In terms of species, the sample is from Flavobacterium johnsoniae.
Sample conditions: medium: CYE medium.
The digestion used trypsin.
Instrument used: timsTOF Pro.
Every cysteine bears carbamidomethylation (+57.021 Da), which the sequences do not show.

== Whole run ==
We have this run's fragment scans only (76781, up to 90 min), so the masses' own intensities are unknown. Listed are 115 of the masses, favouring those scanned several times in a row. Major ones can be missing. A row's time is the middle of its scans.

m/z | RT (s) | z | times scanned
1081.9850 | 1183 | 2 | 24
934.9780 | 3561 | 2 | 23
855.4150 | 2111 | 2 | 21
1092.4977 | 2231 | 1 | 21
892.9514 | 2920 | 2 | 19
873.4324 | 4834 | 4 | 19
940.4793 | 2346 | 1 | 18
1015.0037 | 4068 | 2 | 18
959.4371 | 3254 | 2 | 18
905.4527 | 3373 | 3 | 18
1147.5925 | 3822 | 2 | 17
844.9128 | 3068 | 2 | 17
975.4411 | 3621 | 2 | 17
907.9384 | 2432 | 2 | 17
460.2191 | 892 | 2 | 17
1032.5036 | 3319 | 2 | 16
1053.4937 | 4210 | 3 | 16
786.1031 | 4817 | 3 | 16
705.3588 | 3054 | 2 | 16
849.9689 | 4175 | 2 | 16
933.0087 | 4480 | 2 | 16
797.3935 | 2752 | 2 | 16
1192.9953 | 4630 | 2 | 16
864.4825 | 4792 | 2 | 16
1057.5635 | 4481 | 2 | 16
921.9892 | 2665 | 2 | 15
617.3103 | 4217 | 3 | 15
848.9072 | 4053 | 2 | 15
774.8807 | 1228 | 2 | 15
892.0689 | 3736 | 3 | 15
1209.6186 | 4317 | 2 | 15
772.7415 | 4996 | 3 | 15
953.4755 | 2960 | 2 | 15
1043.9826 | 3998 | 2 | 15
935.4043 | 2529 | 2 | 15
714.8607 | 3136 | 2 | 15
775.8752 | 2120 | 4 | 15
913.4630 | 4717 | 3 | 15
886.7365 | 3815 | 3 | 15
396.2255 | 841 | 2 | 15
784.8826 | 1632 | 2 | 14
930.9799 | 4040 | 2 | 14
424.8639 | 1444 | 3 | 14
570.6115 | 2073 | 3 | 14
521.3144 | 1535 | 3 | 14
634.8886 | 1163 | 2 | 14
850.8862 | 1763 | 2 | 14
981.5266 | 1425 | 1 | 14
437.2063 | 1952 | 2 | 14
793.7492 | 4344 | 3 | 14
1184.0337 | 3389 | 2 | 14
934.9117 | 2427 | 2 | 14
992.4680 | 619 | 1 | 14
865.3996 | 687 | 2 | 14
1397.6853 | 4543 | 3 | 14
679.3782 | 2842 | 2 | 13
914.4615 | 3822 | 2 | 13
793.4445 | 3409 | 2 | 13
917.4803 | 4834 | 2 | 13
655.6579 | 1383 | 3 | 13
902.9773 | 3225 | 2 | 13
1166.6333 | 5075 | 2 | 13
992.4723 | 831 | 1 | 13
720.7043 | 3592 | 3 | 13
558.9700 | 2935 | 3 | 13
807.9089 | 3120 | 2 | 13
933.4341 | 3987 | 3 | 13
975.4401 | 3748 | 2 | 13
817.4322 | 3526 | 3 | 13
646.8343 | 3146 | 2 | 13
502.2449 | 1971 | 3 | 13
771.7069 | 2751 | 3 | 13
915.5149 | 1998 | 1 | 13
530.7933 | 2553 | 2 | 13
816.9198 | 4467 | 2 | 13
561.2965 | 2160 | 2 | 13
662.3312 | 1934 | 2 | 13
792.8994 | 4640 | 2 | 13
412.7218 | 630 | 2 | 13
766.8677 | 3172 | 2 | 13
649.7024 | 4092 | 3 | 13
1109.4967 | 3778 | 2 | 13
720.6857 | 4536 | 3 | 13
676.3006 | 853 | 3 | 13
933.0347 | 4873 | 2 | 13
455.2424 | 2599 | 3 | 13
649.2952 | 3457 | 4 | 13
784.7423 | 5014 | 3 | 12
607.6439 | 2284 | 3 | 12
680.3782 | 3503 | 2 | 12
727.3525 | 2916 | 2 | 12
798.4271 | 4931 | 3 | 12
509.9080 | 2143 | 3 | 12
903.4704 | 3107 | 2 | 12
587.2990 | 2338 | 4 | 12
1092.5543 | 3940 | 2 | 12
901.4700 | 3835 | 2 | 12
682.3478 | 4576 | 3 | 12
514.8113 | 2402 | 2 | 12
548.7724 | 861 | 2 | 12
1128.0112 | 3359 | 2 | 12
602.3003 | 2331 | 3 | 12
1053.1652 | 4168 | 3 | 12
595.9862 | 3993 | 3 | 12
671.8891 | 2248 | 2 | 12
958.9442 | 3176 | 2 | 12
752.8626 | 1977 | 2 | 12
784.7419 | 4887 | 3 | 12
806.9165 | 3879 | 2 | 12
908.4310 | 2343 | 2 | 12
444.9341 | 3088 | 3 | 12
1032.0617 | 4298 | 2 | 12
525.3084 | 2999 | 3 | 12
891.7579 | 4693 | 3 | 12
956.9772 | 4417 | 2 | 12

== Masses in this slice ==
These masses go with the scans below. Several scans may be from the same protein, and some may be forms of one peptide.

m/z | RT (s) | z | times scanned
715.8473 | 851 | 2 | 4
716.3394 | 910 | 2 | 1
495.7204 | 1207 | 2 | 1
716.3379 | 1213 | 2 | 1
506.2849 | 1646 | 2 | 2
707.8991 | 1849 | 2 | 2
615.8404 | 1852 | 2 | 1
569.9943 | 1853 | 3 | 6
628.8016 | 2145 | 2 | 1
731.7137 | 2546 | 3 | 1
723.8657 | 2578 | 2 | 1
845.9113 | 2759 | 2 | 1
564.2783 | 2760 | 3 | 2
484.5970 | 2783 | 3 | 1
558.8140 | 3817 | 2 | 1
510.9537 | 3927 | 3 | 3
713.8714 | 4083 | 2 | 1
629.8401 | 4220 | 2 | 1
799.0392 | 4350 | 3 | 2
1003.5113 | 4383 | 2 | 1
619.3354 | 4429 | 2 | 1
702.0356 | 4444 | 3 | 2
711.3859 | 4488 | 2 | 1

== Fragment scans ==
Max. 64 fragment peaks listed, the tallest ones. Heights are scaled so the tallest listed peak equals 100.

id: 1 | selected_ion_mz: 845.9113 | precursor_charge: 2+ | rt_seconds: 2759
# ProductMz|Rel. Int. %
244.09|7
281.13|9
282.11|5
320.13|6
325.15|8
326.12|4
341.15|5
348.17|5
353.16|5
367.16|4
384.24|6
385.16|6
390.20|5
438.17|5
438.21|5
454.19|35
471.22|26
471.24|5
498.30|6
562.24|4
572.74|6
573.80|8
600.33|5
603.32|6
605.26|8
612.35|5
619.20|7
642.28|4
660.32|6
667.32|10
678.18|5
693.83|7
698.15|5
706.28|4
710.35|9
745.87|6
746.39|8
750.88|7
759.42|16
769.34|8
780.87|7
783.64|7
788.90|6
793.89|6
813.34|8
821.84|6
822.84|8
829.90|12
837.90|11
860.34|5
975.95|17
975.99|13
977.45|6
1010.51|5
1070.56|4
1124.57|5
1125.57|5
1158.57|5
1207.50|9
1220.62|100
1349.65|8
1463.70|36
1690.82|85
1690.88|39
Likeliest peptide: NLNEPNSYFNHTLK [confident]
Peak identities:
b3-NH3+ 325.15
int. NEP 341.15
int. NHT 353.16
b4-NH3+ 454.19
b4+ 471.22
y4+ 498.30
y5+ 612.35
y6+ 759.42
b7+ 769.34
y13++ 788.90
y10+ 1220.62
y11+ 1349.65
y12+ 1463.70
prec+ 1690.82

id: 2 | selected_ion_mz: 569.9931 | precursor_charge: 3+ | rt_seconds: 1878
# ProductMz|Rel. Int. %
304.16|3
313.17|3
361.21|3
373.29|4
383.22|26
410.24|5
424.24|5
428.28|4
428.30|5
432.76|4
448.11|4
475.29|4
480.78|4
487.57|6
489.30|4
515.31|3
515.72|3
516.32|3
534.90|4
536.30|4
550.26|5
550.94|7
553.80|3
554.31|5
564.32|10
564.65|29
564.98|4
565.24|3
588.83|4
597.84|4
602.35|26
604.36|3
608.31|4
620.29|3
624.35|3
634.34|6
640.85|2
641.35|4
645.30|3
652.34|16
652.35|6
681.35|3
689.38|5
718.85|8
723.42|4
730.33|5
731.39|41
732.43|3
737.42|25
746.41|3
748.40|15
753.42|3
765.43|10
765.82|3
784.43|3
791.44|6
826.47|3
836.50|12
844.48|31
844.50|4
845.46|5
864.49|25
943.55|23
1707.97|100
Likeliest peptide: KKEEHIVLESSPLAK [confident]
Peak identities:
b6++ 383.22
b7-NH3++ 424.24
y4+ 428.28
b8-NH3++ 480.78
b8++ 489.30
y5+ 515.31
b9++ 553.80
b9++ M+1 554.31
prec-NH3+++ 564.32
b10-NH3++ 588.83
y6+ 602.35
a5+ 624.35
b5-H2O+ 634.34
b11++ 640.85
b11++ M+1 641.35
b5+ 652.34
b12++ 689.38
y7+ 731.39
b6-NH3+ 748.40
b6+ 765.43
y8-H2O+ 826.47
a7+ 836.50
y8+ 844.48
b7+ 864.49
y9+ 943.55
prec+ 1707.97

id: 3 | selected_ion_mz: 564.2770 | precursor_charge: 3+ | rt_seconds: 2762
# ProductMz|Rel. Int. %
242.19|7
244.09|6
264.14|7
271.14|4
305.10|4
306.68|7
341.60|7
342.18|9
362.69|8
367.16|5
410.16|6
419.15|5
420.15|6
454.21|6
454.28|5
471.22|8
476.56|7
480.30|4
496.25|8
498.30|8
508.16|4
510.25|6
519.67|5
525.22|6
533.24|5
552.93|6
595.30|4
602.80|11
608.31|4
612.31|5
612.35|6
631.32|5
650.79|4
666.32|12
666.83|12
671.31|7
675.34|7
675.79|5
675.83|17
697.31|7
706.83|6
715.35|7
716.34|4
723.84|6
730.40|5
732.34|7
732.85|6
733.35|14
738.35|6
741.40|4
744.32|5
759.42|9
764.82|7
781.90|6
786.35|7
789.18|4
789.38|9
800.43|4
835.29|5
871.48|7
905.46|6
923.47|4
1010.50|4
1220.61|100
The same neutral mass as scan 1, at another charge and at about the same time. The peaks in common include that scan's b4+, y4+, y5+, y6+ and y10+.
Likeliest peptide: NLNEPNSYFNHTLK [probable]
Peak identities:
y2-H2O+ 242.19
y5++ 306.68
b3+ 342.18
b4+ 471.22
y4-H2O+ 480.30
y8-H2O++ 496.25
y4+ 498.30
y5+ 612.35
y11-H2O++ 666.32
y11-H2O++ M+1 666.83
y11++ 675.34
y12-NH3++ 723.84
y12++ 732.34
y6-H2O+ 741.40
y6+ 759.42
y7-NH3+ 905.46
y10+ 1220.61

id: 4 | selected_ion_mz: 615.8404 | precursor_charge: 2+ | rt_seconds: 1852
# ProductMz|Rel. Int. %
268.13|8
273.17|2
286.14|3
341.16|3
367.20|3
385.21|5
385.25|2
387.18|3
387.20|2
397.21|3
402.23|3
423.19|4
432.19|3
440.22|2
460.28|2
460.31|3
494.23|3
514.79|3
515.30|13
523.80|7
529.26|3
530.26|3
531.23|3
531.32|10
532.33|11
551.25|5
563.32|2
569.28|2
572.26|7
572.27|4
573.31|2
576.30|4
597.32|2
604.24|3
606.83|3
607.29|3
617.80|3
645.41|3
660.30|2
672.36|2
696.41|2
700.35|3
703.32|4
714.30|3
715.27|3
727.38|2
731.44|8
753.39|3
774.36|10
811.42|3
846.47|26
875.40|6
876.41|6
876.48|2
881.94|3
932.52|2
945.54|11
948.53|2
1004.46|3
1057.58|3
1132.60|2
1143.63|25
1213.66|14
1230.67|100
Likeliest peptide: SPTVDSIAGQKK [confident]
Peak identities:
b3-H2O+ 268.13
b3+ 286.14
b4-H2O+ 367.20
b4+ 385.21
int. DSIA 387.18
y4+ 460.28
y10-H2O++ 514.79
y10++ 523.80
y5+ 531.32
y11-H2O++ 563.32
prec-H2O++ 606.83
b7+ 700.35
y7+ 731.44
y8+ 846.47
y9+ 945.54
y11+ 1143.63
prec+ 1230.67

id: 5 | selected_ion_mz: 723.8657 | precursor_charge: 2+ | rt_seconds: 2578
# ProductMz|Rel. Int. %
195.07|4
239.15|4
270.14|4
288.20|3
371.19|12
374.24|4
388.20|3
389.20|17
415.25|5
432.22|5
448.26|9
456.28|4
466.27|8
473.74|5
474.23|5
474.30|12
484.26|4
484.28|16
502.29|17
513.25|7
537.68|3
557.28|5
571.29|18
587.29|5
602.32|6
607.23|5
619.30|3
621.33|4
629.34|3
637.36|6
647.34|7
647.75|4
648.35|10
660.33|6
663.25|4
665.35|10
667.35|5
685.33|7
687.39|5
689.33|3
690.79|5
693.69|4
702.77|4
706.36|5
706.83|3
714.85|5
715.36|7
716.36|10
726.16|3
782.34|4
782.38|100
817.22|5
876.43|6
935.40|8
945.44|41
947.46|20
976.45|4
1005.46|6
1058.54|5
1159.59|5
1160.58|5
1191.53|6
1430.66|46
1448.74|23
Likeliest peptide: STVTLYPNPSPDR [confident]
Peak identities:
b3-H2O+ 270.14
b4-H2O+ 371.19
b4+ 389.20
y4+ 474.23
b5-H2O+ 484.28
b5+ 502.29
y5+ 571.29
a6+ 637.36
b6-H2O+ 647.34
b6+ 665.35
y6+ 685.33
prec-H2O++ 714.85
prec-NH3++ 715.36
y7+ 782.38
b8+ 876.43
y8+ 945.44
y9+ 1058.54
y10+ 1159.59

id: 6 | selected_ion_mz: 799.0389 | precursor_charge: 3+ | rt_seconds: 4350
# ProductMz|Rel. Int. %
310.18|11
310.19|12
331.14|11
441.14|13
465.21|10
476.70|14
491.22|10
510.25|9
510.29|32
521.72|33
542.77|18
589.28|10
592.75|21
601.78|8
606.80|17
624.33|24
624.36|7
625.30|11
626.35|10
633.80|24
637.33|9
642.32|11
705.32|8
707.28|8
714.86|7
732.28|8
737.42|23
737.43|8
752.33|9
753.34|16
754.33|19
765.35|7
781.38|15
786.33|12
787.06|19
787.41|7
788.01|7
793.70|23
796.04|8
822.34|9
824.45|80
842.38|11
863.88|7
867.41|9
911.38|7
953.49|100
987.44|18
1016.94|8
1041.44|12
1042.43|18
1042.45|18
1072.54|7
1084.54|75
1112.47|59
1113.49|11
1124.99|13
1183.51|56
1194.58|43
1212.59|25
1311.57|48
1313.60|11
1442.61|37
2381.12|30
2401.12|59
Likeliest peptide: KYAEEMSMAAAQMESLNSLYK [confident]
Peak identities:
y2+ 310.18
b8-H2O++ 476.70
y4+ 510.29
y9++ 542.77
y10++ 606.80
y5+ 624.33
y11-NH3++ 633.80
y11++ 642.32
y6+ 737.42
b6+ 752.33
b14++ 786.33
b7-NH3+ 822.34
y7+ 824.45
y8+ 953.49
y18++ 1016.94
b9+ 1041.44
y9+ 1084.54
b10+ 1112.47
b20++ 1124.99
b11+ 1183.51
y10-H2O+ 1194.58
y10+ 1212.59
b12+ 1311.57
b13+ 1442.61

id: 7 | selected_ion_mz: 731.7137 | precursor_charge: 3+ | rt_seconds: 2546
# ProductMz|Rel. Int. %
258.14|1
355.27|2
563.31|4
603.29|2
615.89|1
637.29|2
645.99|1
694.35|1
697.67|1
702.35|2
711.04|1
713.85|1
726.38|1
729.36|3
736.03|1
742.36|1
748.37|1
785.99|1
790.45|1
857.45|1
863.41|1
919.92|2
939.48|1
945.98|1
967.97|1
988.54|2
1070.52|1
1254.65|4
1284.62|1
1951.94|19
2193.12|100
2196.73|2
Likeliest peptide: LKLNGTYPTHEGEVVSYGTK [probable]
Peak identities:
b3+ 355.27
b10++ 563.31
y11++ 603.29
y13++ 702.35
b7+ 790.45
y17++ 919.92
y9+ 939.48
y18-NH3++ 967.97
b9+ 988.54
b11+ 1254.65
y18+ 1951.94
prec+ 2193.12

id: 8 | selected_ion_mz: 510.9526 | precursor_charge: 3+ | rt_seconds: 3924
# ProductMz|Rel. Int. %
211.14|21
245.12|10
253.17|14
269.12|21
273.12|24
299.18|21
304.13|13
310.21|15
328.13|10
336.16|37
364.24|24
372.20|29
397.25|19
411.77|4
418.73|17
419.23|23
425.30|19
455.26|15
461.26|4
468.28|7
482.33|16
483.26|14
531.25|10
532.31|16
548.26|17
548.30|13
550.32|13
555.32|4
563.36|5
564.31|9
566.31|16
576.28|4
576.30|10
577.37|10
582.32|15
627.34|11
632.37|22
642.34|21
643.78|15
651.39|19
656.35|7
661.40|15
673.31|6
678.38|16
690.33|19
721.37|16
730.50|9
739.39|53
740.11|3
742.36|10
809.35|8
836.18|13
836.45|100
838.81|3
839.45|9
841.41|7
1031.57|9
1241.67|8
Likeliest peptide: NASPIVLPPLMHNK [probable]
Peak identities:
a3+ 245.12
b3+ 273.12
int. PIV 310.21
int. SPIV 397.25
y7++ 418.73
a5+ 455.26
b5+ 483.26
b6-H2O+ 564.31
int. PPLMH 576.30
b6+ 582.32
b12-NH3++ 627.34
y5+ 642.34
b7-NH3+ 678.38
y6+ 739.39
y7+ 836.45
y9-NH3+ 1031.57

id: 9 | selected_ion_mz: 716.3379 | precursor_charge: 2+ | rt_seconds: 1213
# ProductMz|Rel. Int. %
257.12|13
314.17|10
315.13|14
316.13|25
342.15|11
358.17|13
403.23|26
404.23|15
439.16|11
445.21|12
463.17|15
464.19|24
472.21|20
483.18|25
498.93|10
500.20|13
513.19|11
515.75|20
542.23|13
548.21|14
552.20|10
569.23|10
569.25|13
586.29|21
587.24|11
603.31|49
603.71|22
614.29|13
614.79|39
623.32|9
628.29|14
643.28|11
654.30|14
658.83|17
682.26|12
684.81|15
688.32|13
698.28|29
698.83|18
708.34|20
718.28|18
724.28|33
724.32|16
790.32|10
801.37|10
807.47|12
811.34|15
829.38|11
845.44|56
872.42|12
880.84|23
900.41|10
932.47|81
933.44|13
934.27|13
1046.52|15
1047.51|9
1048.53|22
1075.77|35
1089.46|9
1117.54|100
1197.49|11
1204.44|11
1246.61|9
Likeliest peptide: N[Deamidated]AQANSEIAENAAK [probable]; else NAQ[Deamidated]ANSEIAENAAK [unlikely]
Peak identities, assuming the first:
b3+ 315.13
y4+ 403.23
b5-NH3+ 483.18
b5+ 500.20
b6-H2O+ 569.23
y6-NH3+ 586.29
b6+ 587.24
y6+ 603.31
y12-H2O++ 614.29
y12-NH3++ 614.79
y12++ 623.32
y13++ 658.83
b7-H2O+ 698.28
a8+ 801.37
b8+ 829.38
y8+ 845.44
b9+ 900.41
y9+ 932.47
y10+ 1046.52
y11+ 1117.54
b12-NH3+ 1197.49

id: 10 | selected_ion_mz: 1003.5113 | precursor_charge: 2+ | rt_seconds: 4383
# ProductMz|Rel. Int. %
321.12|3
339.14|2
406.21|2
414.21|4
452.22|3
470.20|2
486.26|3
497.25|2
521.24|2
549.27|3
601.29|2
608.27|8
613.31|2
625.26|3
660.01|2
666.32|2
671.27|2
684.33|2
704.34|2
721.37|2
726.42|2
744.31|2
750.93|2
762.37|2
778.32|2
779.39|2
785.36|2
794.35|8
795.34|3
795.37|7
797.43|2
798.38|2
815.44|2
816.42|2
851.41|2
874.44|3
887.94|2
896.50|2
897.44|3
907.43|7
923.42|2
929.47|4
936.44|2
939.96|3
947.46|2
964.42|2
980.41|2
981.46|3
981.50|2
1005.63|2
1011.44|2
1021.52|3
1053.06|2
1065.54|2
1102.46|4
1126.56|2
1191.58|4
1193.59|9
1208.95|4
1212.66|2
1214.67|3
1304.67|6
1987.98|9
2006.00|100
Likeliest peptide: LTQGNSTINGLLWSDMQK [confident]
Peak identities:
y3+ 406.21
y4+ 521.24
b6+ 601.29
y5+ 608.27
b7-H2O+ 684.33
y6+ 794.35
y14-NH3++ 795.37
b8-H2O+ 797.43
b8+ 815.44
y16-NH3++ 887.94
y7+ 907.43
b9+ 929.47
y10+ 1191.58
b12+ 1212.66
y11+ 1304.67
prec+ 2006.00

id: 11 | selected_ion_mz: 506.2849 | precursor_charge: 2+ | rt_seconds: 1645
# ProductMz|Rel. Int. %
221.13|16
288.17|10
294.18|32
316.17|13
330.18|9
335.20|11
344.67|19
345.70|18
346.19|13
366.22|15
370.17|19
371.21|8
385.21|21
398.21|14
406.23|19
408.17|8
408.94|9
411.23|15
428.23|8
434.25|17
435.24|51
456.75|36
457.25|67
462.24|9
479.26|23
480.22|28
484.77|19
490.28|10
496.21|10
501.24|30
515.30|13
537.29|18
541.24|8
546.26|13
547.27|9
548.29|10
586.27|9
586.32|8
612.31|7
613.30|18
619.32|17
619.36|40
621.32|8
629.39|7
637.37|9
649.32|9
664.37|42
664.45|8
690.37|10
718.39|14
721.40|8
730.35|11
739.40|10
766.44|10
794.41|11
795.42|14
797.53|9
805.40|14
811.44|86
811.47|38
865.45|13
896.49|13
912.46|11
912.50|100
Likeliest peptide: no confident match

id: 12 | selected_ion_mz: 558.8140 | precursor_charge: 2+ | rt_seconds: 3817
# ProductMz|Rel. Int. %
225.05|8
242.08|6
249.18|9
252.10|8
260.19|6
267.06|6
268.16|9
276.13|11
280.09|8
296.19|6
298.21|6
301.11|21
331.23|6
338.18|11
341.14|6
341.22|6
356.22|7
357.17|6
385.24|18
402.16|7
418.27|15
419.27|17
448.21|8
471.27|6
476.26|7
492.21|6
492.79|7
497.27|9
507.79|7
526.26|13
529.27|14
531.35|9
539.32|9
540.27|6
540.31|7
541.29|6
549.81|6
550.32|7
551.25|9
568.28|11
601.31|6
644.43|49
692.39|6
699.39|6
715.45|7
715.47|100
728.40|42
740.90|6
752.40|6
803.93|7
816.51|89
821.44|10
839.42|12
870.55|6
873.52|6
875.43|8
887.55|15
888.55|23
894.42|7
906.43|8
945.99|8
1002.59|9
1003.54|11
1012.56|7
Likeliest peptide: NDATALISAIK [confident]
Peak identities:
b3+ 301.11
y3+ 331.23
int. ALIS 385.24
b4+ 402.16
y4+ 418.27
y10-H2O++ 492.79
y5+ 531.35
prec-H2O++ 549.81
b6-H2O+ 568.28
y6+ 644.43
y7+ 715.47
y8+ 816.51
b9-H2O+ 839.42
y9+ 887.55
y10+ 1002.59

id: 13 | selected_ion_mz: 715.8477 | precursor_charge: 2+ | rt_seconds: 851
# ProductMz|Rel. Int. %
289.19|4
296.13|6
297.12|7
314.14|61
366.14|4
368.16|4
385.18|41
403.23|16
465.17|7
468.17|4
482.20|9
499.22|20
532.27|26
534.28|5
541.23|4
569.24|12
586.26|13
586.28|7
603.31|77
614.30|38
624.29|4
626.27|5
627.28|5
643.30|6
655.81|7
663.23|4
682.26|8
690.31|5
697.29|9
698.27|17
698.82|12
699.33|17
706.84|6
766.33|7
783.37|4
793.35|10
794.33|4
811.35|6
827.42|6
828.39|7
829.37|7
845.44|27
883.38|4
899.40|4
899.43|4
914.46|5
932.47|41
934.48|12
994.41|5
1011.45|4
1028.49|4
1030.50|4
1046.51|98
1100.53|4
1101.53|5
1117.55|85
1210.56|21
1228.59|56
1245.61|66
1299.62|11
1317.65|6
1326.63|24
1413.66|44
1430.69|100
Relative to scan 9, the neutral mass is about 0.98 Da lighter. Recurring here: that scan's y4+, y6+, y8+, y9+, y10+ and y11+. Moved by the same mass: scan 9's b3+ to 314.14, b5+ to 499.22, b6+ to 586.26, b8+ to 828.39, b9+ to 899.43.
Likeliest peptide: NAQANSEIAENAAK [confident]
Peak identities:
y3+ 289.19
b3-H2O+ 296.13
b3-NH3+ 297.12
b3+ 314.14
b4-NH3+ 368.16
b4+ 385.18
y4+ 403.23
b5-NH3+ 482.20
b5+ 499.22
y5+ 532.27
b6-NH3+ 569.24
b6+ 586.26
y6-NH3+ 586.28
y6+ 603.31
y12-H2O++ 614.30
b7-H2O+ 697.29
b7-NH3+ 698.27
prec-H2O++ 706.84
b8-NH3+ 811.35
y8-H2O+ 827.42
b8+ 828.39
y8+ 845.44
b9+ 899.43
y9-H2O+ 914.46
y9+ 932.47
b10-NH3+ 1011.45
y10-H2O+ 1028.49
y10+ 1046.51
y11-NH3+ 1100.53
y11-NH3+ M+1 1101.53
y11+ 1117.55
y12-NH3+ 1228.59
y12+ 1245.61
y13-NH3+ 1299.62
prec+ 1430.69

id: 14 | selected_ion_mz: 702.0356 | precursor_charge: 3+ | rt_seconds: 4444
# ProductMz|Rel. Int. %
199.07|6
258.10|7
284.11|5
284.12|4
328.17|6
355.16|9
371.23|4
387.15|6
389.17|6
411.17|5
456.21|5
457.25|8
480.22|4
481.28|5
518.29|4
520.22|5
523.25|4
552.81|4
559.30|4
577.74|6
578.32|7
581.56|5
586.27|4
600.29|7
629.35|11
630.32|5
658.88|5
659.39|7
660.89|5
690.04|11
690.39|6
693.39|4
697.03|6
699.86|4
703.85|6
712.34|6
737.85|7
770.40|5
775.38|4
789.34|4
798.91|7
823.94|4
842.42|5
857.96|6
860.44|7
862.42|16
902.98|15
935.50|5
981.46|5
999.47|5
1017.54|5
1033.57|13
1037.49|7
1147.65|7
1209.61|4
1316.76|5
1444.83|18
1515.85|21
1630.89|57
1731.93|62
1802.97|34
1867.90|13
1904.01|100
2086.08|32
Likeliest peptide: AETATDAQGLLSQKLDAMLK [probable]
Peak identities:
b3-H2O+ 284.12
b4-H2O+ 355.16
int. GLLS 371.23
b5-H2O+ 456.21
y5-H2O+ 559.30
y12++ 658.88
y12++ M+1 659.39
y6+ 690.39
y16-NH3++ 857.96
y9+ 1033.57
y12+ 1316.76
y13+ 1444.83
y14+ 1515.85
y15+ 1630.89
y16+ 1731.93
y17+ 1802.97
y18+ 1904.01

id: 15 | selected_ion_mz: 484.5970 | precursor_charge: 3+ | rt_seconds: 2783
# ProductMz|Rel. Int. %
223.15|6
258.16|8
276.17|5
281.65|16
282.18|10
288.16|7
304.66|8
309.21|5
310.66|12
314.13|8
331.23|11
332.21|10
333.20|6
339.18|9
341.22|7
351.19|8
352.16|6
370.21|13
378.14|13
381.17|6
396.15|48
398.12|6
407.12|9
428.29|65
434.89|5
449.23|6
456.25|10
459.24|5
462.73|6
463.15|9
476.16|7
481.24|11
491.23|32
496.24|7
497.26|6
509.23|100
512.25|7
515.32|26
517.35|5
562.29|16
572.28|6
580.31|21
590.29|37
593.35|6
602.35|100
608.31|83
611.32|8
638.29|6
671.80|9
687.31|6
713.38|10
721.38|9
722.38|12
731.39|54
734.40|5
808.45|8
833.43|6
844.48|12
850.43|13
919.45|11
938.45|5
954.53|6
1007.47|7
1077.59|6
Against scan 2, the neutral mass is about 256.19 Da lighter. The peaks in common include that scan's y4+, y5+, y6+, y7+ and y8+. Shifted by that mass: that scan's b5+ to 396.15 (b3+ here), b6+ to 509.23 (b4+ here), b7+ to 608.31 (b5+ here).
Likeliest peptide: EEHIVLESSPLAK [confident]
Peak identities:
y5++ 258.16
int. PLA 282.18
b5++ 304.66
b3-H2O+ 378.14
b3+ 396.15
y4+ 428.29
a4+ 481.24
b4-H2O+ 491.23
b4+ 509.23
y5+ 515.32
a5+ 580.31
b5-H2O+ 590.29
y6+ 602.35
b5+ 608.31
y7-H2O+ 713.38
b6+ 721.38
y7+ 731.39
y8+ 844.48
b7+ 850.43
b8-H2O+ 919.45

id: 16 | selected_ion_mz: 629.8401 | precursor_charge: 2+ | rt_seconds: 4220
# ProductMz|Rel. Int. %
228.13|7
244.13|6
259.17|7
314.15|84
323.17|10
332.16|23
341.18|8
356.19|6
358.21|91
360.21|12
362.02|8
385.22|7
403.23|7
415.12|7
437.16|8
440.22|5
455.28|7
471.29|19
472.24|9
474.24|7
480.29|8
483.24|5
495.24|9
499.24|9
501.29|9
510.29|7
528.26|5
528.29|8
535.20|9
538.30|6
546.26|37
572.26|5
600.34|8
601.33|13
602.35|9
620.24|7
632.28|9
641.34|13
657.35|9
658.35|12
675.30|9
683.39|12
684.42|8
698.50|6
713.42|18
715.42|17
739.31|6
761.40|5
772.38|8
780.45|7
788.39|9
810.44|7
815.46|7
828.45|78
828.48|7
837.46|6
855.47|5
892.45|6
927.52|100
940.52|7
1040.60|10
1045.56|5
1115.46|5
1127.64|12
Likeliest peptide: MSIVDIEIPNK [confident]
Peak identities:
y2-NH3+ 244.13
b3-H2O+ 314.15
b3+ 332.16
y3-NH3+ 341.18
y3+ 358.21
y4+ 471.29
b5-H2O+ 528.26
b5+ 546.26
y5+ 600.34
b6-H2O+ 641.34
y6+ 713.42
b7+ 788.39
y7-H2O+ 810.44
y7+ 828.45
y8+ 927.52
y9+ 1040.60
y10+ 1127.64

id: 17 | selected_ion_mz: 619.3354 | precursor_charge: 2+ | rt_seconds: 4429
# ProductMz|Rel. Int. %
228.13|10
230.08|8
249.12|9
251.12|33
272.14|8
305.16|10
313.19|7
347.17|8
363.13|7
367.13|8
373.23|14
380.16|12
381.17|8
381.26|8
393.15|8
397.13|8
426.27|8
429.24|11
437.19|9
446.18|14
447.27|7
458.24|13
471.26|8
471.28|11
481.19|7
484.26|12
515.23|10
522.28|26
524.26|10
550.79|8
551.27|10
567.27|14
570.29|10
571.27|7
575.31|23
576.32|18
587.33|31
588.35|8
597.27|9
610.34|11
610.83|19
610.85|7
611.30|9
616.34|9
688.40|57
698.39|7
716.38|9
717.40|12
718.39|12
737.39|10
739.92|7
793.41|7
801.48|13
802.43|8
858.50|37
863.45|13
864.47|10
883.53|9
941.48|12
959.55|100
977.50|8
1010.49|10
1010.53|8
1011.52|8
Likeliest peptide: MFTGIIETLGR [confident]
Peak identities:
a2+ 251.12
b3+ 380.16
y4-NH3+ 429.24
b4+ 437.19
y9-H2O++ 471.28
y5+ 575.31
prec-H2O++ 610.34
prec-NH3++ 610.83
y6+ 688.40
y7+ 801.48
y8+ 858.50
y9+ 959.55

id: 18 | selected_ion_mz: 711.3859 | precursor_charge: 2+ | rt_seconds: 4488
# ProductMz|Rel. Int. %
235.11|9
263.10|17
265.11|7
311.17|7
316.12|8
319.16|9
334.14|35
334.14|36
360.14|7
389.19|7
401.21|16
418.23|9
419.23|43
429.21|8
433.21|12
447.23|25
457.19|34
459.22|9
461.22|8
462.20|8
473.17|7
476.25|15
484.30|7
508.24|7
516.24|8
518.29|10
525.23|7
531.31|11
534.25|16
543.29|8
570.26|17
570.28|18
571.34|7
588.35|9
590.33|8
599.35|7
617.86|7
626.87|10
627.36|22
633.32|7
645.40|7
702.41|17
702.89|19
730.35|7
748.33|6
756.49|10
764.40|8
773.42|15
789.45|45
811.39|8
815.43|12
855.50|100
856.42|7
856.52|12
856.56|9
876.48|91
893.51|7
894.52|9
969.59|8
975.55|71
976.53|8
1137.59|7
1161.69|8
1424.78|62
Likeliest peptide: FDAIVSSLLGNTGK [confident]
Peak identities:
a2+ 235.11
b2+ 263.10
b3+ 334.14
y4-H2O+ 401.21
y4+ 419.23
b4-H2O+ 429.21
b4+ 447.23
y5-NH3+ 459.22
y5+ 476.25
y12-H2O++ 571.34
b6+ 633.32
y7+ 702.41
y8+ 789.45
b8-H2O+ 815.43
y9+ 876.48
y10+ 975.55

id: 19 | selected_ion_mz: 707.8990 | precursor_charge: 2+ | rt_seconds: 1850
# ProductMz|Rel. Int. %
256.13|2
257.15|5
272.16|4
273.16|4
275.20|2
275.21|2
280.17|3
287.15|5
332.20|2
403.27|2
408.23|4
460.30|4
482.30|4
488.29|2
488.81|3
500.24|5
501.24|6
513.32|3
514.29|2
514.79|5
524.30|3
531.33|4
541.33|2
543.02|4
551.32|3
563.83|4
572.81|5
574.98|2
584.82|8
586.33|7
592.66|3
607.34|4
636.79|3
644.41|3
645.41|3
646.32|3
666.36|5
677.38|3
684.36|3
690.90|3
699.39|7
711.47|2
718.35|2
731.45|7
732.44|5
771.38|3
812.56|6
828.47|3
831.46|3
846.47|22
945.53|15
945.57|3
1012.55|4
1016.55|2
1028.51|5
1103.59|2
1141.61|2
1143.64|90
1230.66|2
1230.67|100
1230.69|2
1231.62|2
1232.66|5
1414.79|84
Compared with scan 4, the neutral mass is about 184.12 Da heavier. Recurring here: scan 4's y5+, y7+, y8+, y9+ and y11+. Shifted by that mass: scan 4's y4+ to 644.41 (y6+ here).
Likeliest peptide: AISPTVDSIAGQKK [confident]
Peak identities:
b3+ 272.16
y2+ 275.21
y3+ 403.27
int. PTVDS 500.24
y5-NH3+ 514.29
y10-H2O++ 514.79
y5+ 531.33
b6-H2O+ 551.32
y6+ 644.41
b7+ 684.36
prec-NH3++ 699.39
y7+ 731.45
b8+ 771.38
y8-H2O+ 828.47
y8+ 846.47
y9+ 945.53
b11+ 1012.55
y11+ 1143.64
y12+ 1230.67
prec+ 1414.79

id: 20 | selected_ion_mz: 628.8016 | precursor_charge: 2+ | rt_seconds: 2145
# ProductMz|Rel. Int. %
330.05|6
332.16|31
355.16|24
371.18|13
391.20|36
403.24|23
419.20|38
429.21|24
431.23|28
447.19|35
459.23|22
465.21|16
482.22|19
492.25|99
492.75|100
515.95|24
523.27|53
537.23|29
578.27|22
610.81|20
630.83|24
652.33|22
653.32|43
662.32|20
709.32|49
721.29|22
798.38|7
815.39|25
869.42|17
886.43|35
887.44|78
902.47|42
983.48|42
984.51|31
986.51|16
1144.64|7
Likeliest peptide: AMAPAYVYDQK [probable]
Peak identities:
int. PAY 332.16
b4+ 371.18
y8++ 492.25
y8++ M+1 492.75
y5+ 652.33
int. PAYVYD 709.32
y6-NH3+ 798.38
y6+ 815.39
y7-NH3+ 869.42
y7+ 886.43
y8+ 983.48

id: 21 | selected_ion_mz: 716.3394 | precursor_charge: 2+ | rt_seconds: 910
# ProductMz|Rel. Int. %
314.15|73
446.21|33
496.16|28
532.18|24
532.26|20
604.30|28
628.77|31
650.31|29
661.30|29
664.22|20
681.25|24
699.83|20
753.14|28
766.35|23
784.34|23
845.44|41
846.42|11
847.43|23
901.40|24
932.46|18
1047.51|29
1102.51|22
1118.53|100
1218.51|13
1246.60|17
Against scan 13, the neutral mass is about 0.98 Da heavier. Shared peaks include that scan's b3+. Shifted by that mass: that scan's y6+ to 604.30, y8+ to 846.42, y10+ to 1047.51, y11+ to 1118.53, y12+ to 1246.60.
Likeliest peptide: NAQANSEIAEN[Deamidated]AAK [likely]; else NAQAN[Deamidated]SEIAENAAK [unlikely]
Peak identities, assuming the first:
b3+ 314.15
y6+ 604.30
y13-H2O++ 650.31
y8+ 846.42
y10+ 1047.51
y11+ 1118.53
y12+ 1246.60

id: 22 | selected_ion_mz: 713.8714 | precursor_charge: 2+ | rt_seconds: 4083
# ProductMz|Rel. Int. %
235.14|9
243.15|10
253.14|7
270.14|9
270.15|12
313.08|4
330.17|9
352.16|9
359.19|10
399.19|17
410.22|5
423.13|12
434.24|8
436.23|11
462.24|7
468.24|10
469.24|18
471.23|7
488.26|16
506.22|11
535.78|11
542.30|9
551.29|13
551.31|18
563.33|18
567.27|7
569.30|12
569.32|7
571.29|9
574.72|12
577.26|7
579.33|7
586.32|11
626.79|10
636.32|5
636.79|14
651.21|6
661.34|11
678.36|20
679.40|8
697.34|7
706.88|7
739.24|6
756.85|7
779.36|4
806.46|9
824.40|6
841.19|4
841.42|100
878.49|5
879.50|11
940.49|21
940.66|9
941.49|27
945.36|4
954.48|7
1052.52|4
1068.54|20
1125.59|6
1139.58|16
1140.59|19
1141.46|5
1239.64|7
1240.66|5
Likeliest peptide: STVAQVYDFIQR [confident]
Peak identities:
b3-H2O+ 270.15
b4+ 359.19
y7-NH3++ 462.24
b5-H2O+ 469.24
int. QVYD 506.22
y4+ 563.33
b6-NH3+ 569.30
b6+ 586.32
y5-NH3+ 661.34
y5+ 678.36
y6-NH3+ 824.40
y6+ 841.42
y7+ 940.49
y8+ 1068.54
y9+ 1139.58

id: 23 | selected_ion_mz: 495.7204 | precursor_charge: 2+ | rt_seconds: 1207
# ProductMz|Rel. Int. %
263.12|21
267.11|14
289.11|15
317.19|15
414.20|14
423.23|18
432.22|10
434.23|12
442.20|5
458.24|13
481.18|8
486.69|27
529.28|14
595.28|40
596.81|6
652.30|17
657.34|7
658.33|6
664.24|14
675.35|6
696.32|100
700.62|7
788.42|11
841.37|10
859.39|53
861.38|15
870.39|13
Likeliest peptide: MYTYDAAR [confident]
Peak identities:
a2+ 267.11
y4-H2O+ 414.20
y4+ 432.22
y5+ 595.28
y6+ 696.32
y7-H2O+ 841.37
y7+ 859.39

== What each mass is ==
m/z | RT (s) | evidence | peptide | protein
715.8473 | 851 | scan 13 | NAQANSEIAENAAK | gldL
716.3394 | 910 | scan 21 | NAQANSEIAEN[Deamidated]AAK (uncertain) | gldL, if the peptide is right
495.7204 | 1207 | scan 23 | MYTYDAAR | cellulase (A5FL64)
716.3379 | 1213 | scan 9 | N[Deamidated]AQANSEIAENAAK (site uncertain) | gldL
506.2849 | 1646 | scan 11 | unknown | -
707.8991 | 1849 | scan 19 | AISPTVDSIAGQKK | gldL
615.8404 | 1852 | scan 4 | SPTVDSIAGQKK | gldL
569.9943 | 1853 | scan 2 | KKEEHIVLESSPLAK | Probable membrane transporter protein (A0A1M5MQH4)
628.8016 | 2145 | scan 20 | AMAPAYVYDQK | Peptidase family S33 (A5FM48)
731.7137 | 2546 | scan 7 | LKLNGTYPTHEGEVVSYGTK | Probable membrane transporter protein (A0A1M5MQH4)
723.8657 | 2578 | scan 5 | STVTLYPNPSPDR | cellulase (A5FL64)
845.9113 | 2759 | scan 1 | NLNEPNSYFNHTLK | cellulase (A5FL64)
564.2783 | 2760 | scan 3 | NLNEPNSYFNHTLK | cellulase (A5FL64)
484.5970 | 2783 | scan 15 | EEHIVLESSPLAK | Probable membrane transporter protein (A0A1M5MQH4)
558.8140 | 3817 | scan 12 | NDATALISAIK | cellulase (A5FL64)
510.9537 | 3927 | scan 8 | NASPIVLPPLMHNK | AAA ATPase, central domain protein (A5FFF0)
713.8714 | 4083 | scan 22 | STVAQVYDFIQR | RagB/SusD domain protein (A5FDB1)
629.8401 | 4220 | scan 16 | MSIVDIEIPNK | AAA ATPase, central domain protein (A5FFF0)
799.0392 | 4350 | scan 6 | KYAEEMSMAAAQMESLNSLYK | gldL
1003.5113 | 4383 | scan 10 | LTQGNSTINGLLWSDMQK | Peptidase family S33 (A5FM48)
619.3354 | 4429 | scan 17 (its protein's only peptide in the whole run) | MFTGIIETLGR | Riboflavin synthase (A0A1M6NVT4) (rests on one peptide)
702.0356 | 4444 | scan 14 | AETATDAQGLLSQKLDAMLK | gldL
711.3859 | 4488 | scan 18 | FDAIVSSLLGNTGK | AAA ATPase, central domain protein (A5FFF0)

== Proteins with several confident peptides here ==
- Scans 1, 3, 5, 12 and 23: 4 peptides of cellulase (Fjoh_1022, A5FL64). These scans cover residues 155-165, 259-266, 349-362 and 391-403 of its 465 residues.
- Scans 2, 7 and 15: 3 peptides of Probable membrane transporter protein (SAMN05444388_104268, A0A1M5MQH4). These scans cover residues 121-135 and 137-156 of its 278 residues.
- Scans 4, 6, 9, 13, 14 and 19: 5 peptides of GldL (gldL, Q5EGM4). These scans cover residues 86-105, 130-163 and 172-185 of its 215 residues. Scan 21 may belong here too.
- Scans 8, 16 and 18: 3 peptides of AAA ATPase, central domain protein (Fjoh_3059, A5FFF0). These scans cover residues 72-96 and 151-164 of its 363 residues.
- Scans 10 and 20: 2 peptides of Peptidase family S33 (Fjoh_0689, A5FM48). These scans cover residues 197-207 and 216-233 of its 303 residues.